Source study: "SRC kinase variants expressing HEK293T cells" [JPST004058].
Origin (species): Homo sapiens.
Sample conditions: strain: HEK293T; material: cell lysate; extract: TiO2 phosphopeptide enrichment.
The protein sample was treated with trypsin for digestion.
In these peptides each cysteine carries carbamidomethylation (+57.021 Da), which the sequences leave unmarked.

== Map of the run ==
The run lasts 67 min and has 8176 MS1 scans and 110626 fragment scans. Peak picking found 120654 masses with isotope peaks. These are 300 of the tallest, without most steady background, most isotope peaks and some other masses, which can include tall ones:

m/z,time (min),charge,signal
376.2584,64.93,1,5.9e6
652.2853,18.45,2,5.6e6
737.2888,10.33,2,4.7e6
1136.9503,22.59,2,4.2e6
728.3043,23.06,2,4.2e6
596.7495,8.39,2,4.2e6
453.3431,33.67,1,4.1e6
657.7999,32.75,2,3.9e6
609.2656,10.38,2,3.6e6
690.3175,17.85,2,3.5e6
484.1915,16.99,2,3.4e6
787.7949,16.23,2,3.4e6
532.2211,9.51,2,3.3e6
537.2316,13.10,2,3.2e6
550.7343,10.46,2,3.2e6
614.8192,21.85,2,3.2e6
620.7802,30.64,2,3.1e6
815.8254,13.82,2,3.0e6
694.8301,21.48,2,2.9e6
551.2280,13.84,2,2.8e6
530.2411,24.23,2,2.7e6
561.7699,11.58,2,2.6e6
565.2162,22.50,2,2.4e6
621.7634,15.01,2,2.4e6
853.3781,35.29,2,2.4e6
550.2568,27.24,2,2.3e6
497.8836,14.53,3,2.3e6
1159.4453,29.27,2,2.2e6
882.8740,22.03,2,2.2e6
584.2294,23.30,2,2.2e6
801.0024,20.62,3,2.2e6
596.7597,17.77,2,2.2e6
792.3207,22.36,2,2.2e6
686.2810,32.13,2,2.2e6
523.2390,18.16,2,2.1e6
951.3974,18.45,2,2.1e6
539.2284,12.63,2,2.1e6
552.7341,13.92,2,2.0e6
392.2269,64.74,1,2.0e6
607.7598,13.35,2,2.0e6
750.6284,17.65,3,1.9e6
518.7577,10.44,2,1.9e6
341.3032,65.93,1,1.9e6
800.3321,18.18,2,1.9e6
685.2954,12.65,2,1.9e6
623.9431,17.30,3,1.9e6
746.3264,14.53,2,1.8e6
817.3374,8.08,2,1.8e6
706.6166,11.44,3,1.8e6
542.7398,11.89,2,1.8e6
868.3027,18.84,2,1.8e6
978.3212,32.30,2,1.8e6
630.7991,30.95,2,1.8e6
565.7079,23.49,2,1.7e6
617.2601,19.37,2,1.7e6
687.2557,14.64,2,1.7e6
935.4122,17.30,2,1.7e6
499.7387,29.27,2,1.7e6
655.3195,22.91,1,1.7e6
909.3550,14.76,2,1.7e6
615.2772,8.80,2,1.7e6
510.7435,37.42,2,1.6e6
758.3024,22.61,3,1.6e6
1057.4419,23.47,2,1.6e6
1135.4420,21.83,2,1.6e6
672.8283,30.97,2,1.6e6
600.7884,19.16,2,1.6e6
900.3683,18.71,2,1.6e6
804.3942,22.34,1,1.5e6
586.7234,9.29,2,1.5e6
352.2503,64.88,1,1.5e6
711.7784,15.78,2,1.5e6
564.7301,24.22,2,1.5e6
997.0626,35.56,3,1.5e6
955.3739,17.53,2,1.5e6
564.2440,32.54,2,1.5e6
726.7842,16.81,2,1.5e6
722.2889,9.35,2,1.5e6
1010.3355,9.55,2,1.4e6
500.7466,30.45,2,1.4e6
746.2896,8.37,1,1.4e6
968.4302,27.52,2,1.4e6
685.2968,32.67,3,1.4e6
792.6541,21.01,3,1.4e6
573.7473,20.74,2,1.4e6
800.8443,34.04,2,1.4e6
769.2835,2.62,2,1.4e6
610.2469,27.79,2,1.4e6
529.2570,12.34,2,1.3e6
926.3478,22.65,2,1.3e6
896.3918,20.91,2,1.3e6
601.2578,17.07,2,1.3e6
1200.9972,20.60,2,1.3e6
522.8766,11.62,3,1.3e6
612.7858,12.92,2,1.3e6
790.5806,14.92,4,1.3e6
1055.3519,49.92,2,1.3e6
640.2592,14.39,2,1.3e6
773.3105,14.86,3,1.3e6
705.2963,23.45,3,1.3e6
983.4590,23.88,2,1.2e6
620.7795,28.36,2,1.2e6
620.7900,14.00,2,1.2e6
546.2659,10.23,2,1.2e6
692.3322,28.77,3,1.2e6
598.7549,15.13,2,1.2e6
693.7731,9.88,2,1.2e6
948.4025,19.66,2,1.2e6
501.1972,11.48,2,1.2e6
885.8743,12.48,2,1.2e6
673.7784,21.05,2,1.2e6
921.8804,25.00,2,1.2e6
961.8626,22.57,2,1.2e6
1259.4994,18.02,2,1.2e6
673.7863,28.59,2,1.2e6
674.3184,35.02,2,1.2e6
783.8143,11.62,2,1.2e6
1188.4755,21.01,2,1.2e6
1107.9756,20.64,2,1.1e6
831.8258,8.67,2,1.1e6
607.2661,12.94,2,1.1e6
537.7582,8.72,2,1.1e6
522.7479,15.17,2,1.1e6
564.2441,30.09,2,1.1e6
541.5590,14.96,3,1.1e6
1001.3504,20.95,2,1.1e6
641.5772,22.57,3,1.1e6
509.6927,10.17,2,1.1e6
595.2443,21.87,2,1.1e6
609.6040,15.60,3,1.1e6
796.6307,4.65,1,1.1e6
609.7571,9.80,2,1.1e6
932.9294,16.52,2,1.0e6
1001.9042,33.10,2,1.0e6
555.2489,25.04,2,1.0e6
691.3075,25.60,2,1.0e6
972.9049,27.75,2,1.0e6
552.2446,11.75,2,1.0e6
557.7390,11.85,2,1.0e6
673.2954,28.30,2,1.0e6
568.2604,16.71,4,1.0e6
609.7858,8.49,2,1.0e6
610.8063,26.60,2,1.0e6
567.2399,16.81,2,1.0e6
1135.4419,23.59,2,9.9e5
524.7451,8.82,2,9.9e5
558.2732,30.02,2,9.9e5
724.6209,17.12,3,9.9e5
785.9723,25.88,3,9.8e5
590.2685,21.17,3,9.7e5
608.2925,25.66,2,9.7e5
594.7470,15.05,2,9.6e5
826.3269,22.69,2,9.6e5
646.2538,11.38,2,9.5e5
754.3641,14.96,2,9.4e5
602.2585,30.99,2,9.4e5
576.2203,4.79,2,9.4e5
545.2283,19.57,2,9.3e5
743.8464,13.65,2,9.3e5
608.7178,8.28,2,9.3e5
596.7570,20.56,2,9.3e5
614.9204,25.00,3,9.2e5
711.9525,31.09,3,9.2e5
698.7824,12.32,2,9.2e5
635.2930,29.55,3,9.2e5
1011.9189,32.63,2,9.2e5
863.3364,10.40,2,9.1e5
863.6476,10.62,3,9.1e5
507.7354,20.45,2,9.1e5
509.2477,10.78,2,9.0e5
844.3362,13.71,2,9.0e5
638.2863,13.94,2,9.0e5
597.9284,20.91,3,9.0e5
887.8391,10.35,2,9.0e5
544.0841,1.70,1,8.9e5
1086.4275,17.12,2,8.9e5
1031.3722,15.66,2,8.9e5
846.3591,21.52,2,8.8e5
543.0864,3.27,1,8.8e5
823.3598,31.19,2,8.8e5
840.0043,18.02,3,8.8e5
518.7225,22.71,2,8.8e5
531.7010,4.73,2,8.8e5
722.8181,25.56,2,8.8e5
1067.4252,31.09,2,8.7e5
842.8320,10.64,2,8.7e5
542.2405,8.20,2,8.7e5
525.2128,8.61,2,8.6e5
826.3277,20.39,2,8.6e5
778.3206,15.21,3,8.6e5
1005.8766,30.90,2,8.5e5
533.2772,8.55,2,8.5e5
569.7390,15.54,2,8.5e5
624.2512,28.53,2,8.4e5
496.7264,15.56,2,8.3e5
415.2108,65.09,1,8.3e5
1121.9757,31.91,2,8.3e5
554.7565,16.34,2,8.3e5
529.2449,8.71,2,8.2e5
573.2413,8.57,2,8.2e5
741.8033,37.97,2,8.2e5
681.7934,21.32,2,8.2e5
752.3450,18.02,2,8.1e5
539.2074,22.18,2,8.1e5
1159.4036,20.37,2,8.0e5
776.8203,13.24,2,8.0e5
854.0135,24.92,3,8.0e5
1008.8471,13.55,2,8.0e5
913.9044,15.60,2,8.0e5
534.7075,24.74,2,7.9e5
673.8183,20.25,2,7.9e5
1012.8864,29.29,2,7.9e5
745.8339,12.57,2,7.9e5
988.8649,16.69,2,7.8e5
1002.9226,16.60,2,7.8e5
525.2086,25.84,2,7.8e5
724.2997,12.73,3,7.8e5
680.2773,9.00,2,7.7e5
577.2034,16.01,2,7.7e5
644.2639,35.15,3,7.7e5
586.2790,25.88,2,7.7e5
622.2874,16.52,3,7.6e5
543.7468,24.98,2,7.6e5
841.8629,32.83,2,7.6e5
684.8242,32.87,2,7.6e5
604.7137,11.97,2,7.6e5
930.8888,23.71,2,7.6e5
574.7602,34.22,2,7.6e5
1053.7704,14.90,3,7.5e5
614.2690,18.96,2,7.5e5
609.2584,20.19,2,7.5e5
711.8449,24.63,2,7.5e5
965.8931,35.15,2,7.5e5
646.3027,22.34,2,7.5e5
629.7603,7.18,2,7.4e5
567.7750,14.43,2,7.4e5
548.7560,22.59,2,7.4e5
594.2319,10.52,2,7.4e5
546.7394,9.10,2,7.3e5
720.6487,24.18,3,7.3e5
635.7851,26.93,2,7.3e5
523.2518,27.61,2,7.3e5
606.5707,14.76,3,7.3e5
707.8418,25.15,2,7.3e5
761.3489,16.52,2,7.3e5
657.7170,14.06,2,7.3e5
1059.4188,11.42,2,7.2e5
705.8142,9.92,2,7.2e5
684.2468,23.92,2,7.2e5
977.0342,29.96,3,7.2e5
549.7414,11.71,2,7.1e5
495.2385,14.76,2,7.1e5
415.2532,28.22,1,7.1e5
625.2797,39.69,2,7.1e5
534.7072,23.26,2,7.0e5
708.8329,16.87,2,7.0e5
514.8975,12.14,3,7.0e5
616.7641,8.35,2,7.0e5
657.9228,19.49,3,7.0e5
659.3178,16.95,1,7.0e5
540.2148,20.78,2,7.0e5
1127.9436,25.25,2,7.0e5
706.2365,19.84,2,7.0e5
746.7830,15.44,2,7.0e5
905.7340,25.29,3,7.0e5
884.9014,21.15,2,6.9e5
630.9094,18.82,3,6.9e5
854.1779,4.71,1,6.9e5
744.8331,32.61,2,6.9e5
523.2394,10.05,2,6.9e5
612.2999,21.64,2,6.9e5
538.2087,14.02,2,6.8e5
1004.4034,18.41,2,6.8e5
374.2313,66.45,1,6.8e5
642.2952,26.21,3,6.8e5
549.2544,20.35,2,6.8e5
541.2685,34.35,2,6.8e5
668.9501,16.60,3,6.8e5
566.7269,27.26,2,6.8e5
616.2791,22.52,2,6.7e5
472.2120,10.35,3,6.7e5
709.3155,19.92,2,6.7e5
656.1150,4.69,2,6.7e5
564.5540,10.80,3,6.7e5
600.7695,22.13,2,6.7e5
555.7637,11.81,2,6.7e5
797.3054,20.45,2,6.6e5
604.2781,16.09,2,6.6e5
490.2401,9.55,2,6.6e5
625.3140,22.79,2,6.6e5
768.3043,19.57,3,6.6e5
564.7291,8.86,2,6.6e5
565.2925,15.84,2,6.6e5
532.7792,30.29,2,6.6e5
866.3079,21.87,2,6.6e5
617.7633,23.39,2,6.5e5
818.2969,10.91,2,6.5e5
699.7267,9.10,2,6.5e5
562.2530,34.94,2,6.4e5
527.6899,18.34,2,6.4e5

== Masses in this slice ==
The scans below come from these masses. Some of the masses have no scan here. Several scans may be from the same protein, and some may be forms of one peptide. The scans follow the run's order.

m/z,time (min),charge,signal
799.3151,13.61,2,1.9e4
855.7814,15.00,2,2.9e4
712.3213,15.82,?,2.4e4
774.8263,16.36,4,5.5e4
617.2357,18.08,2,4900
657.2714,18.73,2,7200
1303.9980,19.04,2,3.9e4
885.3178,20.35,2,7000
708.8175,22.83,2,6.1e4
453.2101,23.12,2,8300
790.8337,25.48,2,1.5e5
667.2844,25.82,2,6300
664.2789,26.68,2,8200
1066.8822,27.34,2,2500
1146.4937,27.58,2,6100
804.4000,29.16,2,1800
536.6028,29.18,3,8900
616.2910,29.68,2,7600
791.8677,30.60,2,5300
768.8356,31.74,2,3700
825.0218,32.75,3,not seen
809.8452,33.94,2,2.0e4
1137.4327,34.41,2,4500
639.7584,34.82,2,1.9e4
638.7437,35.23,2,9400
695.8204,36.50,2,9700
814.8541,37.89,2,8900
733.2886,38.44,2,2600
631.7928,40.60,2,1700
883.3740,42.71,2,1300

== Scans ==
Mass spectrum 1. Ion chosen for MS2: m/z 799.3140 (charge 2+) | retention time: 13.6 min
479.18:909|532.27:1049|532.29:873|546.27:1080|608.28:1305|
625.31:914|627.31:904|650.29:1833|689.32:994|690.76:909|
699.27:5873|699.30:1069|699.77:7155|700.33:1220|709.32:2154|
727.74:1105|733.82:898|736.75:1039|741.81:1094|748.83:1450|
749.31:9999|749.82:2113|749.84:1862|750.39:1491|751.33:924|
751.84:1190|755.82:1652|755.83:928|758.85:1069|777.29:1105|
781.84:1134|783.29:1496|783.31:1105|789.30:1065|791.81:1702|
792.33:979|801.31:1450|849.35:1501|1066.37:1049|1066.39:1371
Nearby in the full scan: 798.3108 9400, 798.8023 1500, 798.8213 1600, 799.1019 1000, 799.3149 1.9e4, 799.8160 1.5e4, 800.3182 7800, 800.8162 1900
Proposed sequence: AEPYAADEGS(ph)GEGHK (low, 60%)
Protein: Ubiquitin carboxyl-terminal hydrolase 47 (USP47, Q96K76), if the peptide is right
Labelled peaks:
y10 1066.39
y13^2 +PYA 699.27
y13-98^2 650.29
y13-17^2 690.76
y13^2 isotope 699.77

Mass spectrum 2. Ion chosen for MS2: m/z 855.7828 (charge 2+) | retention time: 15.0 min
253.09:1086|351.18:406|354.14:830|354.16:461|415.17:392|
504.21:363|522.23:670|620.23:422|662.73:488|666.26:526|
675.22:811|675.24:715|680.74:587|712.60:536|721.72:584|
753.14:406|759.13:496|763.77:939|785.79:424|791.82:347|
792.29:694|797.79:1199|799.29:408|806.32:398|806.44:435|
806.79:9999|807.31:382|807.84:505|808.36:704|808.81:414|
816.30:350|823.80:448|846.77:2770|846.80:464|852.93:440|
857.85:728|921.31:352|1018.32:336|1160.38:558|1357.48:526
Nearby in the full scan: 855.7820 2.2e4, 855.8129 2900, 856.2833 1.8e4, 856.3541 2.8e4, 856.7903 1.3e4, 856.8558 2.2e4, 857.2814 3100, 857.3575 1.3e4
Proposed sequence: DHTVS(ph)GDEDY(ph)CPR (high, 98%)
Protein: Tyrosine-protein kinase BAZ1B (BAZ1B, Q9UIG0)
Labelled peaks:
y4 675.22
b2 +DH 253.09
b3 +T 354.14
b8 921.31
y3-17 415.17
y9-98 1160.38
y11-98^2 680.74
b5-98 522.23
b9-18 1018.32
precursor-98^2 806.79
precursor-18^2 846.77

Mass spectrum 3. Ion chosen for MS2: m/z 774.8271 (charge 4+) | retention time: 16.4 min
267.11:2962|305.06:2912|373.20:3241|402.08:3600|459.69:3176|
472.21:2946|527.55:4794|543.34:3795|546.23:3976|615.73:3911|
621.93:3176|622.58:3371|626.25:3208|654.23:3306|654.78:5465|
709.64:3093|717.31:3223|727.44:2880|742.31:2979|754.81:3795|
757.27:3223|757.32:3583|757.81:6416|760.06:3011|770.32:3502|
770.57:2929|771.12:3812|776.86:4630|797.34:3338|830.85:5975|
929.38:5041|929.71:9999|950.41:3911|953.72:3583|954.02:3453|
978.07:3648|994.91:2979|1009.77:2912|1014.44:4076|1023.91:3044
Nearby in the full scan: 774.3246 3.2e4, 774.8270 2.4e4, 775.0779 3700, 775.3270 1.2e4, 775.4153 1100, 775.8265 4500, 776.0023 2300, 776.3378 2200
Proposed sequence: not identified

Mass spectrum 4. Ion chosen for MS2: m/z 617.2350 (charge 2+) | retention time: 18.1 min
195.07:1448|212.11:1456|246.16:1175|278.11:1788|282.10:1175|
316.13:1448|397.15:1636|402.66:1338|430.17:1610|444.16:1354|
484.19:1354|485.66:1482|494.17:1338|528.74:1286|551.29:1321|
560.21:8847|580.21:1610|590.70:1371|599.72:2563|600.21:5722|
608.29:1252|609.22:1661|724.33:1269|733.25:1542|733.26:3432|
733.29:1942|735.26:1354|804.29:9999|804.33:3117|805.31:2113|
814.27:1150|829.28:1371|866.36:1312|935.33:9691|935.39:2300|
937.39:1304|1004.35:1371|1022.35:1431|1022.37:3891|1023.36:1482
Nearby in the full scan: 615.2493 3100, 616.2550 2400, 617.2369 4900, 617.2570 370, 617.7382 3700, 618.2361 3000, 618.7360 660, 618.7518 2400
Proposed sequence: NPSMADY(ph)EAR (high, 99%)
Protein: E3 ubiquitin-protein ligase XIAP (XIAP, P98170)
Labelled peaks:
y5 733.25
y6 +A 804.29
y6^2 402.66
y7 +M 935.33
y8 +S 1022.37
y9^2 +P 560.21
b4 430.17
y4-18 600.21
y8-18 1004.35
b2-17 195.07
b3-17 282.10
b5-17 484.19
internal-PSM 316.13

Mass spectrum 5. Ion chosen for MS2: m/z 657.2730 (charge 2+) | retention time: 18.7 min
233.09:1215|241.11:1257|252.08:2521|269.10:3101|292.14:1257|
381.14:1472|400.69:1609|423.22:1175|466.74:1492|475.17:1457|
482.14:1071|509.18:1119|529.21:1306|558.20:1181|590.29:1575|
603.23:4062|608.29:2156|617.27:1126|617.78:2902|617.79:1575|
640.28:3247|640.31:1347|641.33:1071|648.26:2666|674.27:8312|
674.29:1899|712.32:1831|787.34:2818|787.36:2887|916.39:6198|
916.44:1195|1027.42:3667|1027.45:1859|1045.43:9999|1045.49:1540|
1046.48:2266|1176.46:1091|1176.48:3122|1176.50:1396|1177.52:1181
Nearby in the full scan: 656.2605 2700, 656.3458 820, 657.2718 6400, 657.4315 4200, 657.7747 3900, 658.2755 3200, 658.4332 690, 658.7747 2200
Proposed sequence: HMEELAQGY(ph)R (high, 99%)
Protein: DNA-directed RNA polymerase III subunit RPC2 (POLR3B, Q9NW08)
Labelled peaks:
y3 +GY(ph)R 475.17
y4 +Q 603.23
y5 +A 674.27
y6 +L 787.34
y7 +E 916.39
y8 +E 1045.43
y9 +M 1176.48
b2 +HM 269.10
b5 +EEL 640.28
y8-18 1027.42
b4-18 509.18
a2 241.11
precursor-98^2 608.29
precursor-18^2 648.26

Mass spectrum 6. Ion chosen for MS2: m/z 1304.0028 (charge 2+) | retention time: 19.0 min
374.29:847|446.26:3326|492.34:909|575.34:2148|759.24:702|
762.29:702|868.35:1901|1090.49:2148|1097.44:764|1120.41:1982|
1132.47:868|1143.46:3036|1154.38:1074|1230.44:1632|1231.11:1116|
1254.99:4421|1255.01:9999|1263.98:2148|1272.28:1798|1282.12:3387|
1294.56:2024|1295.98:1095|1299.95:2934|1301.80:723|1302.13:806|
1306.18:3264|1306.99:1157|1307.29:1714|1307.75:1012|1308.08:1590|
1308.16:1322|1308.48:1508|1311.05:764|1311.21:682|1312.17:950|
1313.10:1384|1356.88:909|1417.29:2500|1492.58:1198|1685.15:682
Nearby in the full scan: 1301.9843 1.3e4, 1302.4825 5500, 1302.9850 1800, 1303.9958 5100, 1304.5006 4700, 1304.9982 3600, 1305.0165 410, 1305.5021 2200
Proposed sequence: WDEQTSNTKGDDDEES(ph)DEEAVK (low, 60%)
Protein: U4/U6 small nuclear ribonucleoprotein Prp3 (PRPF3, O43395), if the peptide is right
Labelled peaks:
y4 446.26
y10 1230.44
b9 1090.49
b13 1492.58
y10-98 1132.47
precursor-98^2 1255.01

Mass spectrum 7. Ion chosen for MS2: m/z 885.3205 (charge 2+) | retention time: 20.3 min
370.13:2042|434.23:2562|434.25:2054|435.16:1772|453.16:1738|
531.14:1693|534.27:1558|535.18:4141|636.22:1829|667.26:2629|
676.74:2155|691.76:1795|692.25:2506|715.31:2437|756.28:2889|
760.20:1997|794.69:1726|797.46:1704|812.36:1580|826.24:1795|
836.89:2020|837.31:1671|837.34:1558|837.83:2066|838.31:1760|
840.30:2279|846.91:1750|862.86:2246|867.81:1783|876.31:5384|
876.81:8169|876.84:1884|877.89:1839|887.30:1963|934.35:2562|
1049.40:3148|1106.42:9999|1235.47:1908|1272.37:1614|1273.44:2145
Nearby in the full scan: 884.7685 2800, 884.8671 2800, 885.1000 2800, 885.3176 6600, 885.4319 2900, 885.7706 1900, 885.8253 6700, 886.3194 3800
Proposed sequence: EEEM(ox)EGDY(ph)QETWK (high, 98%)
Protein: Elongin-A (ELOA, Q14241)
Labelled peaks:
y3 +TWK 434.23
y6 +Y(ph)QE 934.35
y7 +D 1049.40
y8 +G 1106.42
y9 +E 1235.47
y10^2 +M(ox) 691.76
y11^2 +E 756.28
b4 535.18
b3-18 370.13
precursor-18^2 876.31
precursor-17^2 876.81

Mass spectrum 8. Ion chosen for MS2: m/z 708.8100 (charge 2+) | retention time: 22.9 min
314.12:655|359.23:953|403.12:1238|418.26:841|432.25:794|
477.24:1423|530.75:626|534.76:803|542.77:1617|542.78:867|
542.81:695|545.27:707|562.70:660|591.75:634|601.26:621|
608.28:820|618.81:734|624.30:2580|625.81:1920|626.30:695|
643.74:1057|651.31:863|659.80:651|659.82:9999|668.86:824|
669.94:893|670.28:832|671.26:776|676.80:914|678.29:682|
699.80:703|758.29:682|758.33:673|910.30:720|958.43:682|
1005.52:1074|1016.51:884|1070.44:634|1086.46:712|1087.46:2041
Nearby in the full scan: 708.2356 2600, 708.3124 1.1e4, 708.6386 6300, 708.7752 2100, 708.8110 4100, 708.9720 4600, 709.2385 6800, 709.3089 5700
Proposed sequence: S(ph)PM(ox)SSLQISNEK (fairly high, 85%)
Protein: Death domain-associated protein 6 (DAXX, Q9UER7)
Labelled peaks:
y4 477.24
y9 1005.52
b3-98 314.12
b6-98 601.26
precursor-98^2 659.82
precursor-18^2 699.80

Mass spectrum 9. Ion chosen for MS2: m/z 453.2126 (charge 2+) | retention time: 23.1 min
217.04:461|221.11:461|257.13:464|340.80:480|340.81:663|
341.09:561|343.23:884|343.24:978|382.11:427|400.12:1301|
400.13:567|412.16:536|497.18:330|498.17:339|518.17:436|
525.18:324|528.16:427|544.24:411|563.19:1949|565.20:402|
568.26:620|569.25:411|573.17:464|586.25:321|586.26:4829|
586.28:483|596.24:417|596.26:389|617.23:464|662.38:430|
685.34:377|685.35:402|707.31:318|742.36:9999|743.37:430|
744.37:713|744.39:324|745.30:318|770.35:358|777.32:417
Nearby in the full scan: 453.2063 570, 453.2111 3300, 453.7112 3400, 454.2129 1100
Proposed sequence: YGVY(ph)PVK (high, 99%)
Protein: Zinc finger protein 738 (ZNF738, Q8NE65)
Labelled peaks:
y3 +PVK 343.24
y4 +Y(ph) 586.26
y5 +V 685.34
y6 +G 742.36
b4 563.19
y4-18 568.26
internal-GVY(ph) 400.12

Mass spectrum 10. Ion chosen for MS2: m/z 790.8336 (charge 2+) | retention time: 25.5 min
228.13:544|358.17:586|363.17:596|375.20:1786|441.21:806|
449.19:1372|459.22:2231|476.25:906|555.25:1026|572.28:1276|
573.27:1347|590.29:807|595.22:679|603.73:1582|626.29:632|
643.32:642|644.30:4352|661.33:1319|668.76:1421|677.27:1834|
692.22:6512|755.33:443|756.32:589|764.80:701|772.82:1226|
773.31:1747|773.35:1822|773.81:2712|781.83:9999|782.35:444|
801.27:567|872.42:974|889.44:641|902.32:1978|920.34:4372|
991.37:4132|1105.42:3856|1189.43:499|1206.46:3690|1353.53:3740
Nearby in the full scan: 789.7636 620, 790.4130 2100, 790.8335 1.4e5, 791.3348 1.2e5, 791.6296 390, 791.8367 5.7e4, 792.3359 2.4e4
Proposed sequence: QVFTNAEVY(ph)NCR (high, 99%)
Protein: Tyrosine-protein kinase BAZ1B (BAZ1B, Q9UIG0)
Labelled peaks:
y3 +NCR 449.19
y4 +Y(ph) 692.22
y6 +EV 920.34
y7 +A 991.37
y8 +N 1105.42
y9 +T 1206.46
y9^2 603.73
y10 +F 1353.53
y10^2 677.27
b2 +QV 228.13
b3 +F 375.20
b4 +T 476.25
b5 +N 590.29
b6 +A 661.33
b8 +EV 889.44
y6-18 902.32
y9-17 1189.43
y9-17^2 595.22
y10-17^2 668.76
b3-17 358.17
b4-17 459.22
b5-18 572.28
b5-17 573.27
b6-18 643.32
b6-17 644.30
b7-17 773.35
b8-17 872.42
precursor-18^2 781.83
internal-FTN 363.17

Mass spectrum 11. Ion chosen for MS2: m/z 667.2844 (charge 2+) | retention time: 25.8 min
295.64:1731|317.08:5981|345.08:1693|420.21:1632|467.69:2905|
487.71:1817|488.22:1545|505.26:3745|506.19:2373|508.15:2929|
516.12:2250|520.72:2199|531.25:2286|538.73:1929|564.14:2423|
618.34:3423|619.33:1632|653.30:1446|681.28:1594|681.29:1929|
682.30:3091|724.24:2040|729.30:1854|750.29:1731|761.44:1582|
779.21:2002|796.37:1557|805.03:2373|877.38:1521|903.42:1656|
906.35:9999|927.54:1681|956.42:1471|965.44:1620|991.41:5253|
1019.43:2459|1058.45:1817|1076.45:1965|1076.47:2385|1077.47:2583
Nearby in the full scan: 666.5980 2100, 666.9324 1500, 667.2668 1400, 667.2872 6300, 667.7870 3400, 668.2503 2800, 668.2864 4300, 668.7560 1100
Proposed sequence: GAEGLGTY(ph)CGLR (fairly high, 85%)
Protein: Tetratricopeptide repeat protein 31 (TTC31, Q49AM3)
Labelled peaks:
y4 505.26
y7 +GTY(ph) 906.35
y8 +L 1019.43
y9 +G 1076.47
y9^2 538.73
y4-17 488.22
y9-18 1058.45
y9 isotope 1077.47

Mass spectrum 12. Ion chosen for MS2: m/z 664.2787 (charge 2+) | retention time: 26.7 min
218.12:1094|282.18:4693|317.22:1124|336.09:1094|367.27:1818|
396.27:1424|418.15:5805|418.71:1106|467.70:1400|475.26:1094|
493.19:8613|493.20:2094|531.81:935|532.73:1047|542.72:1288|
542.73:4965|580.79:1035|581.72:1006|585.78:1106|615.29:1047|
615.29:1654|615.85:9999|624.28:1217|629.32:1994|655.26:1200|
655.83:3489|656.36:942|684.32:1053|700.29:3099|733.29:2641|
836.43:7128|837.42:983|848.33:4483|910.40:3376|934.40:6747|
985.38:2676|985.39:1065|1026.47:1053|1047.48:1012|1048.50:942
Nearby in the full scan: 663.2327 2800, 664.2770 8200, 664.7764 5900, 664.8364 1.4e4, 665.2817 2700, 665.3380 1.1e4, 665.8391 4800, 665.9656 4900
Proposed sequence: GWVHDSIDY(ph)R (high, 99%)
Protein: Tyrosine-protein kinase BAZ1B (BAZ1B, Q9UIG0)
Labelled peaks:
y2 +Y(ph)R 418.15
y5 +SID 733.29
y6 +D 848.33
y7 +H 985.38
y7^2 493.19
y8^2 +V 542.73
b8 910.40
precursor-98^2 615.29
precursor-18^2 655.26

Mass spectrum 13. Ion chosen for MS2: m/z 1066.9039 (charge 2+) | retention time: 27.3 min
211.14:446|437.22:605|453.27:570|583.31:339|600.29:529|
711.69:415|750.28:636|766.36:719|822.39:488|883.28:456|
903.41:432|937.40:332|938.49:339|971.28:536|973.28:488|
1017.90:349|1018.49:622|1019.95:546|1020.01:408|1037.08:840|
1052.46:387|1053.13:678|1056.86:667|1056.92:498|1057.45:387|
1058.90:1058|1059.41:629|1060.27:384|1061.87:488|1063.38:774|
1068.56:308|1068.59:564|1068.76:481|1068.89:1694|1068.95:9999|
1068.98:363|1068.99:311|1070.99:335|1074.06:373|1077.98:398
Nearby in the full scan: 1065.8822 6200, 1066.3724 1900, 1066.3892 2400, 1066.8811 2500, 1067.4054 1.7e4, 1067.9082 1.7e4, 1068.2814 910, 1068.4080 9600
Proposed sequence: none found

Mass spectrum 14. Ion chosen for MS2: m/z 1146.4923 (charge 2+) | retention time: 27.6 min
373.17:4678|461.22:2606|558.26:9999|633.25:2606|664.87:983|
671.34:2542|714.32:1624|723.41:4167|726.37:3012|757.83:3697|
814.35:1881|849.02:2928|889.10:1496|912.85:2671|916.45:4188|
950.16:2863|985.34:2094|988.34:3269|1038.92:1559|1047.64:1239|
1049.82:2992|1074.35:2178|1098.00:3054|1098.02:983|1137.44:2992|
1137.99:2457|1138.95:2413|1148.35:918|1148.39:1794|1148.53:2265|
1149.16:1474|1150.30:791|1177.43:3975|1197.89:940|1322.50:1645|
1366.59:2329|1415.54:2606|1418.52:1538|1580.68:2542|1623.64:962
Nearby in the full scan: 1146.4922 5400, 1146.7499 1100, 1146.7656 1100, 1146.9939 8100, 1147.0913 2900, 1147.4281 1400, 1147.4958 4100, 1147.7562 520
Proposed sequence: TPQQEETTYYQT(ph)ALPGNDR (low, 40%) or TPQQEETT(ph)YYQTALPGNDR (very low, 10%) or TPQQEETTYY(ph)QTALPGNDR (very low, 5%)
These differ only in where the modification sits.
Protein: Ubiquitin carboxyl-terminal hydrolase 25 (USP25, Q9UHP3), if the peptide is right
Labelled peaks for the first candidate:
y4 461.22
y5 +P 558.26
y6 +L 671.34
b7 814.35
y17-17^2 1038.92
precursor-17^2 1137.99

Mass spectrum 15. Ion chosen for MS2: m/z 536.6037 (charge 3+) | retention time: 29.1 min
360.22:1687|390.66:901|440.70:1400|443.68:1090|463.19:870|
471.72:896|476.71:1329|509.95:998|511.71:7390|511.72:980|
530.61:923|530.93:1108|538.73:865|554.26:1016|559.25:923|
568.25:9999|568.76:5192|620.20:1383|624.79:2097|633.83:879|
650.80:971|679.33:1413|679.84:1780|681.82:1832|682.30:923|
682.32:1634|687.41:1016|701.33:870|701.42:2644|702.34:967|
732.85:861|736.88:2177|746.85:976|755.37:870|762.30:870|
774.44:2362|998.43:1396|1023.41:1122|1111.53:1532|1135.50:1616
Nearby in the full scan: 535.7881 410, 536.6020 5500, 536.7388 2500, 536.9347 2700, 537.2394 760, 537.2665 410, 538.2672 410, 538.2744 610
Proposed sequence: HLREY(ph)QDLLNVK (high, 99%)
Protein: Vimentin (VIM, P08670) (or a close relative)
Labelled peaks:
y3 +NVK 360.22
y6 +DLL 701.42
y10^2 679.33
b7^2 511.71
b8 +L 1135.50
b8^2 568.25
b9^2 +L 624.79
b10^2 +N 681.82
b5-17 762.30
b8-18^2 559.25
precursor-18^3 530.61
precursor-17^3 530.93
y10^2 isotope 679.84

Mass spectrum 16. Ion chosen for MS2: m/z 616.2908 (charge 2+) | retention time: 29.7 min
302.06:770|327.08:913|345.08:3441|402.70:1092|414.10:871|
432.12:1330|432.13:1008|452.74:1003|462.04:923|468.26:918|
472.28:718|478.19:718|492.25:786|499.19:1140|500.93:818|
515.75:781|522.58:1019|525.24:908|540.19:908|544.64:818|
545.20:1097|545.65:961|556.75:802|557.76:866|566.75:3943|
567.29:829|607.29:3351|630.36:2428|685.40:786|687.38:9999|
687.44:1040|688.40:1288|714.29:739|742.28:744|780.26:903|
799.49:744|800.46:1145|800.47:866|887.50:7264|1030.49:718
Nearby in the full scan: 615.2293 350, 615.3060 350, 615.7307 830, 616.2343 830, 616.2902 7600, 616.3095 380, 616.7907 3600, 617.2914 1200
Proposed sequence: TY(ph)SLGSALRPS (high, 99%)
Protein: Vimentin (VIM, P08670)
Labelled peaks:
y4 472.28
y6 +SA 630.36
y7 +G 687.38
y8 +L 800.46
y9 +S 887.50
b2 +TY(ph) 345.08
b3 +S 432.12
b4 +L 545.20
y10-18^2 556.75
b2-18 327.08
b3-18 414.10
b7-18 742.28
precursor-98^2 567.29
precursor-18^2 607.29

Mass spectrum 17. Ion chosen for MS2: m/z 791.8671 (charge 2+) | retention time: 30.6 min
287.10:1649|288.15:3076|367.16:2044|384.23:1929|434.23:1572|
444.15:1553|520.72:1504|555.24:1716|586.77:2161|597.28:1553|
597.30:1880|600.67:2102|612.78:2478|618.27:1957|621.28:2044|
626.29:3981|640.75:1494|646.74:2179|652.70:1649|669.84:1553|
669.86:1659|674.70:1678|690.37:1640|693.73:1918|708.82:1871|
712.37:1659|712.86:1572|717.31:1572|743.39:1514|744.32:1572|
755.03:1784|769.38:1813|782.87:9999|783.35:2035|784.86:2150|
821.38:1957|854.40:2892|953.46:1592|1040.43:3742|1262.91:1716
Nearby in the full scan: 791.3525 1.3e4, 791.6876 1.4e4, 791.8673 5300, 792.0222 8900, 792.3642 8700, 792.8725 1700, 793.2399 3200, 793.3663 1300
Proposed sequence: EDISQGVHISVY(ph)R (low, 55%) or EDISQGVHIS(ph)VYR (very low, 35%)
These differ only in where the modification sits.
Protein: U4/U6 small nuclear ribonucleoprotein Prp3 (PRPF3, O43395)
Labelled peaks for the first candidate:
y6 854.40
y7 +V 953.46
y11^2 669.84
b5-18 555.24
precursor-18^2 782.87
precursor-17^2 783.35

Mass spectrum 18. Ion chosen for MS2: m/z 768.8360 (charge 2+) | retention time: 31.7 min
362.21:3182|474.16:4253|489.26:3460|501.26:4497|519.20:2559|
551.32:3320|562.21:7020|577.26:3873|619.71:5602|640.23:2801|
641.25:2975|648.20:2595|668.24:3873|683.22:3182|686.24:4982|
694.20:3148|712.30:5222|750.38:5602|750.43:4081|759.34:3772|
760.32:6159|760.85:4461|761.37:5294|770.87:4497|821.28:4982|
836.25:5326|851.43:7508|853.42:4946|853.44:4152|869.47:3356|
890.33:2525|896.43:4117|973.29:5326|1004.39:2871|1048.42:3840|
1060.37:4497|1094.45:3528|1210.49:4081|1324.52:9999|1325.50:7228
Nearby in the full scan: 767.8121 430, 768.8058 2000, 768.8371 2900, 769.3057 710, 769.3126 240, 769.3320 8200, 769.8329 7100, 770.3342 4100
Proposed sequence: LVDDY(ph)TFNVDQK (high, 99%)
Protein: Negative elongation factor B (NELFB, Q8WX92)
Labelled peaks:
y4 489.26
y6 +FN 750.38
y7 +T 851.43
y8 +Y(ph) 1094.45
y10 +DD 1324.52
y11^2 +V 712.30
b5 686.24
b8 +TFN 1048.42
b5-18 668.24
precursor-17^2 760.32

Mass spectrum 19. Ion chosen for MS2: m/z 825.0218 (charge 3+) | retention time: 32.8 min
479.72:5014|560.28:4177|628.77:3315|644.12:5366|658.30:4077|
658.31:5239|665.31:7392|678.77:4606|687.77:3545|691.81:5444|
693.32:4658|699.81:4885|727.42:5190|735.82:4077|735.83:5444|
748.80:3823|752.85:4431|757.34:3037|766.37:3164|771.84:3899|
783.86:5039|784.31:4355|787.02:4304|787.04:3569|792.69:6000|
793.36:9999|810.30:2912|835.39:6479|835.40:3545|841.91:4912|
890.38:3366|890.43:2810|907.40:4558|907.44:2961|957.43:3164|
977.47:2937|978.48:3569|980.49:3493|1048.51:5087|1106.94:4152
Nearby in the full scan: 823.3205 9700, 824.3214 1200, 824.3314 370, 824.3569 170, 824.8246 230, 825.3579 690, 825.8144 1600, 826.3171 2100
Proposed sequence: (ac)-S(ph)DQKKEEEEEAAAAAAMATEGGK (fairly high, 90%)
Protein: Transcription factor Sp4 (SP4, Q02446)
Labelled peaks:
y7 693.32
y9 +AA 835.39
y11 +AA 977.47
y12 +A 1048.51
y13^2 +A 560.28
b12^2 748.80
b13^2 +A 784.31
b20^2 1106.94
b10-98^2 628.77
b12-98^2 699.81
b17-98^2 907.40
y11 isotope 978.48

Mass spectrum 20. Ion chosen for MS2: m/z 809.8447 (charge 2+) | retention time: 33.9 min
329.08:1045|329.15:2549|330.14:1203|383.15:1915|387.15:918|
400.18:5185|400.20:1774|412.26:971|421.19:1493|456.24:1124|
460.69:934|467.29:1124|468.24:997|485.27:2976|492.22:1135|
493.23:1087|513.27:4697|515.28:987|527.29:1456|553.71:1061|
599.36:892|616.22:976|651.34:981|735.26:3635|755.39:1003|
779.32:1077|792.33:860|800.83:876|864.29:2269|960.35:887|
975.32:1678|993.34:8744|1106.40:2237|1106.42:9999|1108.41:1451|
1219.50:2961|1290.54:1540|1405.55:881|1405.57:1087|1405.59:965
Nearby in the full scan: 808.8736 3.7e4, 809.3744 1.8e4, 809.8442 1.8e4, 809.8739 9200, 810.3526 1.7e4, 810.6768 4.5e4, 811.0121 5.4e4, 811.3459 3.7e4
Proposed sequence: NVDAILEEY(ph)ANCK (high, 99%)
Protein: Mortality factor 4-like protein 2 (MORF4L2, Q15014)
Labelled peaks:
y3 +NCK 421.19
y4 +A 492.22
y5 +Y(ph) 735.26
y6 +E 864.29
y7 +E 993.34
y8 +L 1106.42
y8^2 553.71
y9 +I 1219.50
y10 +A 1290.54
y11 +D 1405.57
b3 +NVD 329.15
b4 +A 400.18
b5 +I 513.27
b7 +LE 755.39
y7-18 975.32
b4-17 383.15
a5 485.27
precursor-18^2 800.83

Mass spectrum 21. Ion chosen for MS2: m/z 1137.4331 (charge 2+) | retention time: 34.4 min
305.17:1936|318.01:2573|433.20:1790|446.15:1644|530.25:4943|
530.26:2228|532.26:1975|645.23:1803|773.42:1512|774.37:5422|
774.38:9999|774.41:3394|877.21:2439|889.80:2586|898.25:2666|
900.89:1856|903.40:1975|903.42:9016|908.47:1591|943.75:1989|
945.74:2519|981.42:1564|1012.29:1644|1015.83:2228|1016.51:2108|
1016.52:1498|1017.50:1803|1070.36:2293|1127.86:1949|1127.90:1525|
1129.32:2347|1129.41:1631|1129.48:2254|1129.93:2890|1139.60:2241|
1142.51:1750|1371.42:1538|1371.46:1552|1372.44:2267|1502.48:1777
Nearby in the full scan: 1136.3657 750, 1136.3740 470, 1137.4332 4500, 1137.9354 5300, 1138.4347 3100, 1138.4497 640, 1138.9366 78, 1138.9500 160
Proposed sequence: EDNSS(ph)EEEEEIEPFPEER (medium, 80%) or EDNS(ph)SEEEEEIEPFPEER (very low, 10%)
These differ only in where the modification sits.
Protein: AT-rich interactive domain-containing protein 4B (ARID4B, Q4LE39)
Labelled peaks for the first candidate:
y3 +EER 433.20
y4 +P 530.26
y6 +PF 774.38
y7 +E 903.42
y8 +I 1016.51
b4 446.15
b9 1129.32
b11 +EI 1371.46

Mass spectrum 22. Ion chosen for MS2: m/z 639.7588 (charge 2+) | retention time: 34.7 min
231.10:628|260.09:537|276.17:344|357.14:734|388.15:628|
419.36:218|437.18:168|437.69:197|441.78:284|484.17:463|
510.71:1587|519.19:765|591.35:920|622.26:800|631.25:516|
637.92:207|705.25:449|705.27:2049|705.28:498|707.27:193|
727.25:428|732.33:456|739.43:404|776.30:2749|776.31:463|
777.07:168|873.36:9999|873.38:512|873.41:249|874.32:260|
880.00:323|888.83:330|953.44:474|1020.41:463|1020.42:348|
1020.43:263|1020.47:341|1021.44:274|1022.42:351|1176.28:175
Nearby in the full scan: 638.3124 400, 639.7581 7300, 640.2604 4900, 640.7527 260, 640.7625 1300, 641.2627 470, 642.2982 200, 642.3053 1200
Proposed sequence: EEFPAWY(ph)EK (high, 99%)
Protein: Tyrosine-protein kinase BAZ1B (BAZ1B, Q9UIG0)
Labelled peaks:
y3 +Y(ph)EK 519.19
y4 +W 705.27
y5 +A 776.30
y6 +P 873.36
y6^2 437.18
y7 +F 1020.42
y7^2 510.71
b3-18 388.15
a2 231.10
precursor-17^2 631.25
internal-PAWY(ph)E 727.25

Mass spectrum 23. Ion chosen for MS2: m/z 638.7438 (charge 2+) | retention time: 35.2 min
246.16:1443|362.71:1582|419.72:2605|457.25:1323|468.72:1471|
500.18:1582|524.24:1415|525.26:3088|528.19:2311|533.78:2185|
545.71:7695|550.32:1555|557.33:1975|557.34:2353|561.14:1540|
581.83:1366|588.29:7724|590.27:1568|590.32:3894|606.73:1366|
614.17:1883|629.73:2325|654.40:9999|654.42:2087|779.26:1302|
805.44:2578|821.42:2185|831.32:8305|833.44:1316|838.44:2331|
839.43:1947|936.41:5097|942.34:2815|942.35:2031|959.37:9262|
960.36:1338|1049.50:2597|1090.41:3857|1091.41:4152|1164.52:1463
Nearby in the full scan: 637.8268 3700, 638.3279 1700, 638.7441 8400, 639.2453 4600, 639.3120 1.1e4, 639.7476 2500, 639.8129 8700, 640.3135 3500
Proposed sequence: GEMQY(ph)MYFK (high, 99%)
Protein: Ubiquitin carboxyl-terminal hydrolase 47 (USP47, Q96K76)
Labelled peaks:
y3 +YFK 457.25
y4 +M 588.29
y5 +Y(ph) 831.32
y6 +Q 959.37
y7 +M 1090.41
y7^2 545.71
y6-17 942.35
y7 isotope 1091.41

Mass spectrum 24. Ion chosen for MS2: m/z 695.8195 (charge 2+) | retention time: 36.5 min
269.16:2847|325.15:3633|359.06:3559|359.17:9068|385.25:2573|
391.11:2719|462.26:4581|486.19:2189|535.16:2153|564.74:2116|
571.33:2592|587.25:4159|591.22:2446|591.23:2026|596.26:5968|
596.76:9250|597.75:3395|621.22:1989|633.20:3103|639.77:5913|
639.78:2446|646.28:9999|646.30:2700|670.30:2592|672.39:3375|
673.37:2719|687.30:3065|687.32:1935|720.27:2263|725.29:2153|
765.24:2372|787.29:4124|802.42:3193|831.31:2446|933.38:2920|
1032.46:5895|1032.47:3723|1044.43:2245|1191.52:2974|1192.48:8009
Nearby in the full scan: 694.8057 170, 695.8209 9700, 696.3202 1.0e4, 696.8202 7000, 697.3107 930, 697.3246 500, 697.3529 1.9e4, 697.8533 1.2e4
Proposed sequence: VVCVDY(ph)ISLDK (high, 99%)
Protein: AT-rich interactive domain-containing protein 4B (ARID4B, Q4LE39)
Labelled peaks:
y4 462.26
y7 +DY(ph)I 933.38
y8 +V 1032.47
y9 +C 1192.48
y9^2 596.76
y10^2 +V 646.28
b3 +VVC 359.17
precursor-17^2 687.30

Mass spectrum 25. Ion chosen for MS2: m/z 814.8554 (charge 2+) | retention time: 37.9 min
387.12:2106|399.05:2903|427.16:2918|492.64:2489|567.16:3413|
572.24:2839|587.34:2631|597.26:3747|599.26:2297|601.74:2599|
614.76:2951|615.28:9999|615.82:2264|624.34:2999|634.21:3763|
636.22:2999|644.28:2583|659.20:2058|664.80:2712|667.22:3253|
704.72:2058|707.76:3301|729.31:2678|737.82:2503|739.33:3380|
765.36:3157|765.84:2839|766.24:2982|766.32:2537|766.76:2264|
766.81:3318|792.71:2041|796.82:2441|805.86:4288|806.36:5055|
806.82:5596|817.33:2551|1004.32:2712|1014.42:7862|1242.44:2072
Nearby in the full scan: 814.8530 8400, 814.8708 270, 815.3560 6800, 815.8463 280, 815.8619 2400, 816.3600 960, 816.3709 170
Proposed sequence: PGPDTFPDY(ph)GDVLR (medium, 65%)
Protein: Death domain-associated protein 6 (DAXX, Q9UER7), if the peptide is right
Labelled peaks:
y8 1014.42
y12^2 737.82
y13^2 +G 766.32
b6 615.28
b11 1242.44
y9-18^2 572.24
y12-17^2 729.31
b6-18 597.26
precursor-18^2 805.86
y13^2 isotope 766.81
precursor-18^2 isotope 806.36

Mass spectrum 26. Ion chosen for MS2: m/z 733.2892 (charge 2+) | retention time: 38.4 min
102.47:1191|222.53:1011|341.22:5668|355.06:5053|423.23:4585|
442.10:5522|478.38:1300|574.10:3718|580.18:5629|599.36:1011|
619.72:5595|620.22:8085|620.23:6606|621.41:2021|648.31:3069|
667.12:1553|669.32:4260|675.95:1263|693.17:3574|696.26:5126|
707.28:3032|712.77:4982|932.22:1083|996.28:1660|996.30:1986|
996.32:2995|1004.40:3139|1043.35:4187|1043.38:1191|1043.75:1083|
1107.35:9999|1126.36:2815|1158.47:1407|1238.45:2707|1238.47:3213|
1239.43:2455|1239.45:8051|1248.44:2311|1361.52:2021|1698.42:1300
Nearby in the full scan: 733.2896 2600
Proposed sequence: NLLEY(ph)SY(ph)FEK (fairly high, 85%)
Protein: Zinc finger protein 738 (ZNF738, Q8NE65)
Labelled peaks:
y3 +FEK 423.23
y6 +Y(ph)SY(ph) 996.32
y8 +LE 1238.45
y8^2 619.72
b3 +NLL 341.22
b7 1043.35
y7-18 1107.35
b5-17 696.26
internal-Y(ph)SY(ph) 574.10
y8^2 isotope 620.23

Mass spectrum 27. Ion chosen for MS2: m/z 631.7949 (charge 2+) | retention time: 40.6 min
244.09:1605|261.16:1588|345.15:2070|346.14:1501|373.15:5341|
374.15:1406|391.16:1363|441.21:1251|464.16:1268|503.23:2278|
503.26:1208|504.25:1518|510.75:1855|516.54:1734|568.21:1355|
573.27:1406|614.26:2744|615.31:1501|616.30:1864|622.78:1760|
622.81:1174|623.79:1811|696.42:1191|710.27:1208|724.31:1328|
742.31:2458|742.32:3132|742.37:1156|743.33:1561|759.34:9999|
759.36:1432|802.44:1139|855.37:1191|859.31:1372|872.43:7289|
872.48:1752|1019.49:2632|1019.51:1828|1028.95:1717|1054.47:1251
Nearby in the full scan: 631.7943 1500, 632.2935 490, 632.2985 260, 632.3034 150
Proposed sequence: ENFLQQLY(ph)K (high, 99%)
Protein: AT-rich interactive domain-containing protein 4B (ARID4B, Q4LE39)
Labelled peaks:
y3 +LY(ph)K 503.23
y5 +QQ 759.34
y6 +L 872.43
y7 +F 1019.49
b2 +EN 244.09
b3 +F 391.16
b4 +L 504.25
y4-17 614.26
y5-17 742.32
b3-18 373.15
b6-17 743.33
precursor-18^2 622.78
internal-FL 261.16

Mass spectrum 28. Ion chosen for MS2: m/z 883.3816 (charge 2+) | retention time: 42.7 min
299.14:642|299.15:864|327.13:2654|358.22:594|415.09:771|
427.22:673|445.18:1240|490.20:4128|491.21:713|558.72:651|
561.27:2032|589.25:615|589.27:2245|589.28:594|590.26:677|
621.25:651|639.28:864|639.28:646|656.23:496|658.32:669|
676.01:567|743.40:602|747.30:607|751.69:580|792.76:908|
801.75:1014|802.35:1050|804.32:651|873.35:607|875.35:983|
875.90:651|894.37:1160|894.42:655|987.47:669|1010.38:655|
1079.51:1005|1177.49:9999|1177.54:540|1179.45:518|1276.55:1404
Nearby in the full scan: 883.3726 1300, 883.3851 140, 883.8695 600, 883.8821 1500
Proposed sequence: YYYVPADFVEY(ph)EK (fairly high, 90%)
Protein: Phosphorylase b kinase regulatory subunit beta (PHKB, Q93100)
Labelled peaks:
y5 747.30
y6 +F 894.37
y9 +PAD 1177.49
y9^2 589.25
y10 +V 1276.55
b2 +YY 327.13
b3 +Y 490.20
b4 +V 589.27
a2 299.14

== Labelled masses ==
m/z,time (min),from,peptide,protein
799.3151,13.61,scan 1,AEPYAADEGS(ph)GEGHK (uncertain),"USP47, if the peptide is right"
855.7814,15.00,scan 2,DHTVS(ph)GDEDY(ph)CPR,BAZ1B
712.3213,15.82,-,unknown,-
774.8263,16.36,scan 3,unknown,-
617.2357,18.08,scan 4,NPSMADY(ph)EAR,XIAP
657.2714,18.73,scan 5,HMEELAQGY(ph)R,POLR3B
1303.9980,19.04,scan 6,WDEQTSNTKGDDDEES(ph)DEEAVK (uncertain),"PRPF3, if the peptide is right"
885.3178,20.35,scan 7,EEEM(ox)EGDY(ph)QETWK,ELOA
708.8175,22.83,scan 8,S(ph)PM(ox)SSLQISNEK,DAXX
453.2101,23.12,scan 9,YGVY(ph)PVK,ZNF738
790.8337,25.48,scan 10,QVFTNAEVY(ph)NCR,BAZ1B
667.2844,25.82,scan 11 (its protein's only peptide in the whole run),GAEGLGTY(ph)CGLR,TTC31 (rests on one peptide)
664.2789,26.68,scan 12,GWVHDSIDY(ph)R,BAZ1B
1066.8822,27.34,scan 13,unknown,-
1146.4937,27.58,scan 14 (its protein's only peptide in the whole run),TPQQEETTYYQT(ph)ALPGNDR (only a guess),"USP25, if the peptide is right (rests on one peptide)"
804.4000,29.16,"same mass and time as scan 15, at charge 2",HLREY(ph)QDLLNVK,VIM (or a close relative)
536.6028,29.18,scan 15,HLREY(ph)QDLLNVK,VIM (or a close relative)
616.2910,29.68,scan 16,TY(ph)SLGSALRPS,VIM
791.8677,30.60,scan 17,EDISQGVHISVY(ph)R (site uncertain),PRPF3
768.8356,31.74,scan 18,LVDDY(ph)TFNVDQK,NELFB
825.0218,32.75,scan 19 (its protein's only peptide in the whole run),(ac)-S(ph)DQKKEEEEEAAAAAAMATEGGK,SP4 (rests on one peptide)
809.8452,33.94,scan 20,NVDAILEEY(ph)ANCK,MORF4L2
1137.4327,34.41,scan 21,EDNSS(ph)EEEEEIEPFPEER (site uncertain),ARID4B
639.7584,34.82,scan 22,EEFPAWY(ph)EK,BAZ1B
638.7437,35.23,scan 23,GEMQY(ph)MYFK,USP47
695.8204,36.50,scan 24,VVCVDY(ph)ISLDK,ARID4B
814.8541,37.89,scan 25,PGPDTFPDY(ph)GDVLR (uncertain),"DAXX, if the peptide is right"
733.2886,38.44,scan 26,NLLEY(ph)SY(ph)FEK,ZNF738
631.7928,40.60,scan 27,ENFLQQLY(ph)K,ARID4B
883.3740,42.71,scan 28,YYYVPADFVEY(ph)EK,PHKB

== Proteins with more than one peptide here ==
- Scans 2, 10, 12 and 22: 4 peptides of Tyrosine-protein kinase BAZ1B (BAZ1B, Q9UIG0). These scans cover residues 78-86, 927-936, 943-955 and 1410-1421 of its 1483 residues.
- Scans 9 and 26: 2 peptides of Zinc finger protein 738 (ZNF738, Q8NE65). These scans cover residues 6-12 and 23-32 of its 375 residues.
- Scans 15 and 16: 2 peptides of Vimentin (VIM, P08670). These scans cover residues 37-47 and 379-390 of its 466 residues. 1 of the peptides could also come from a close relative.
- Scans 21, 24 and 27: 3 peptides of AT-rich interactive domain-containing protein 4B (ARID4B, Q4LE39). These scans cover residues 176-186 and 292-318 of its 1312 residues.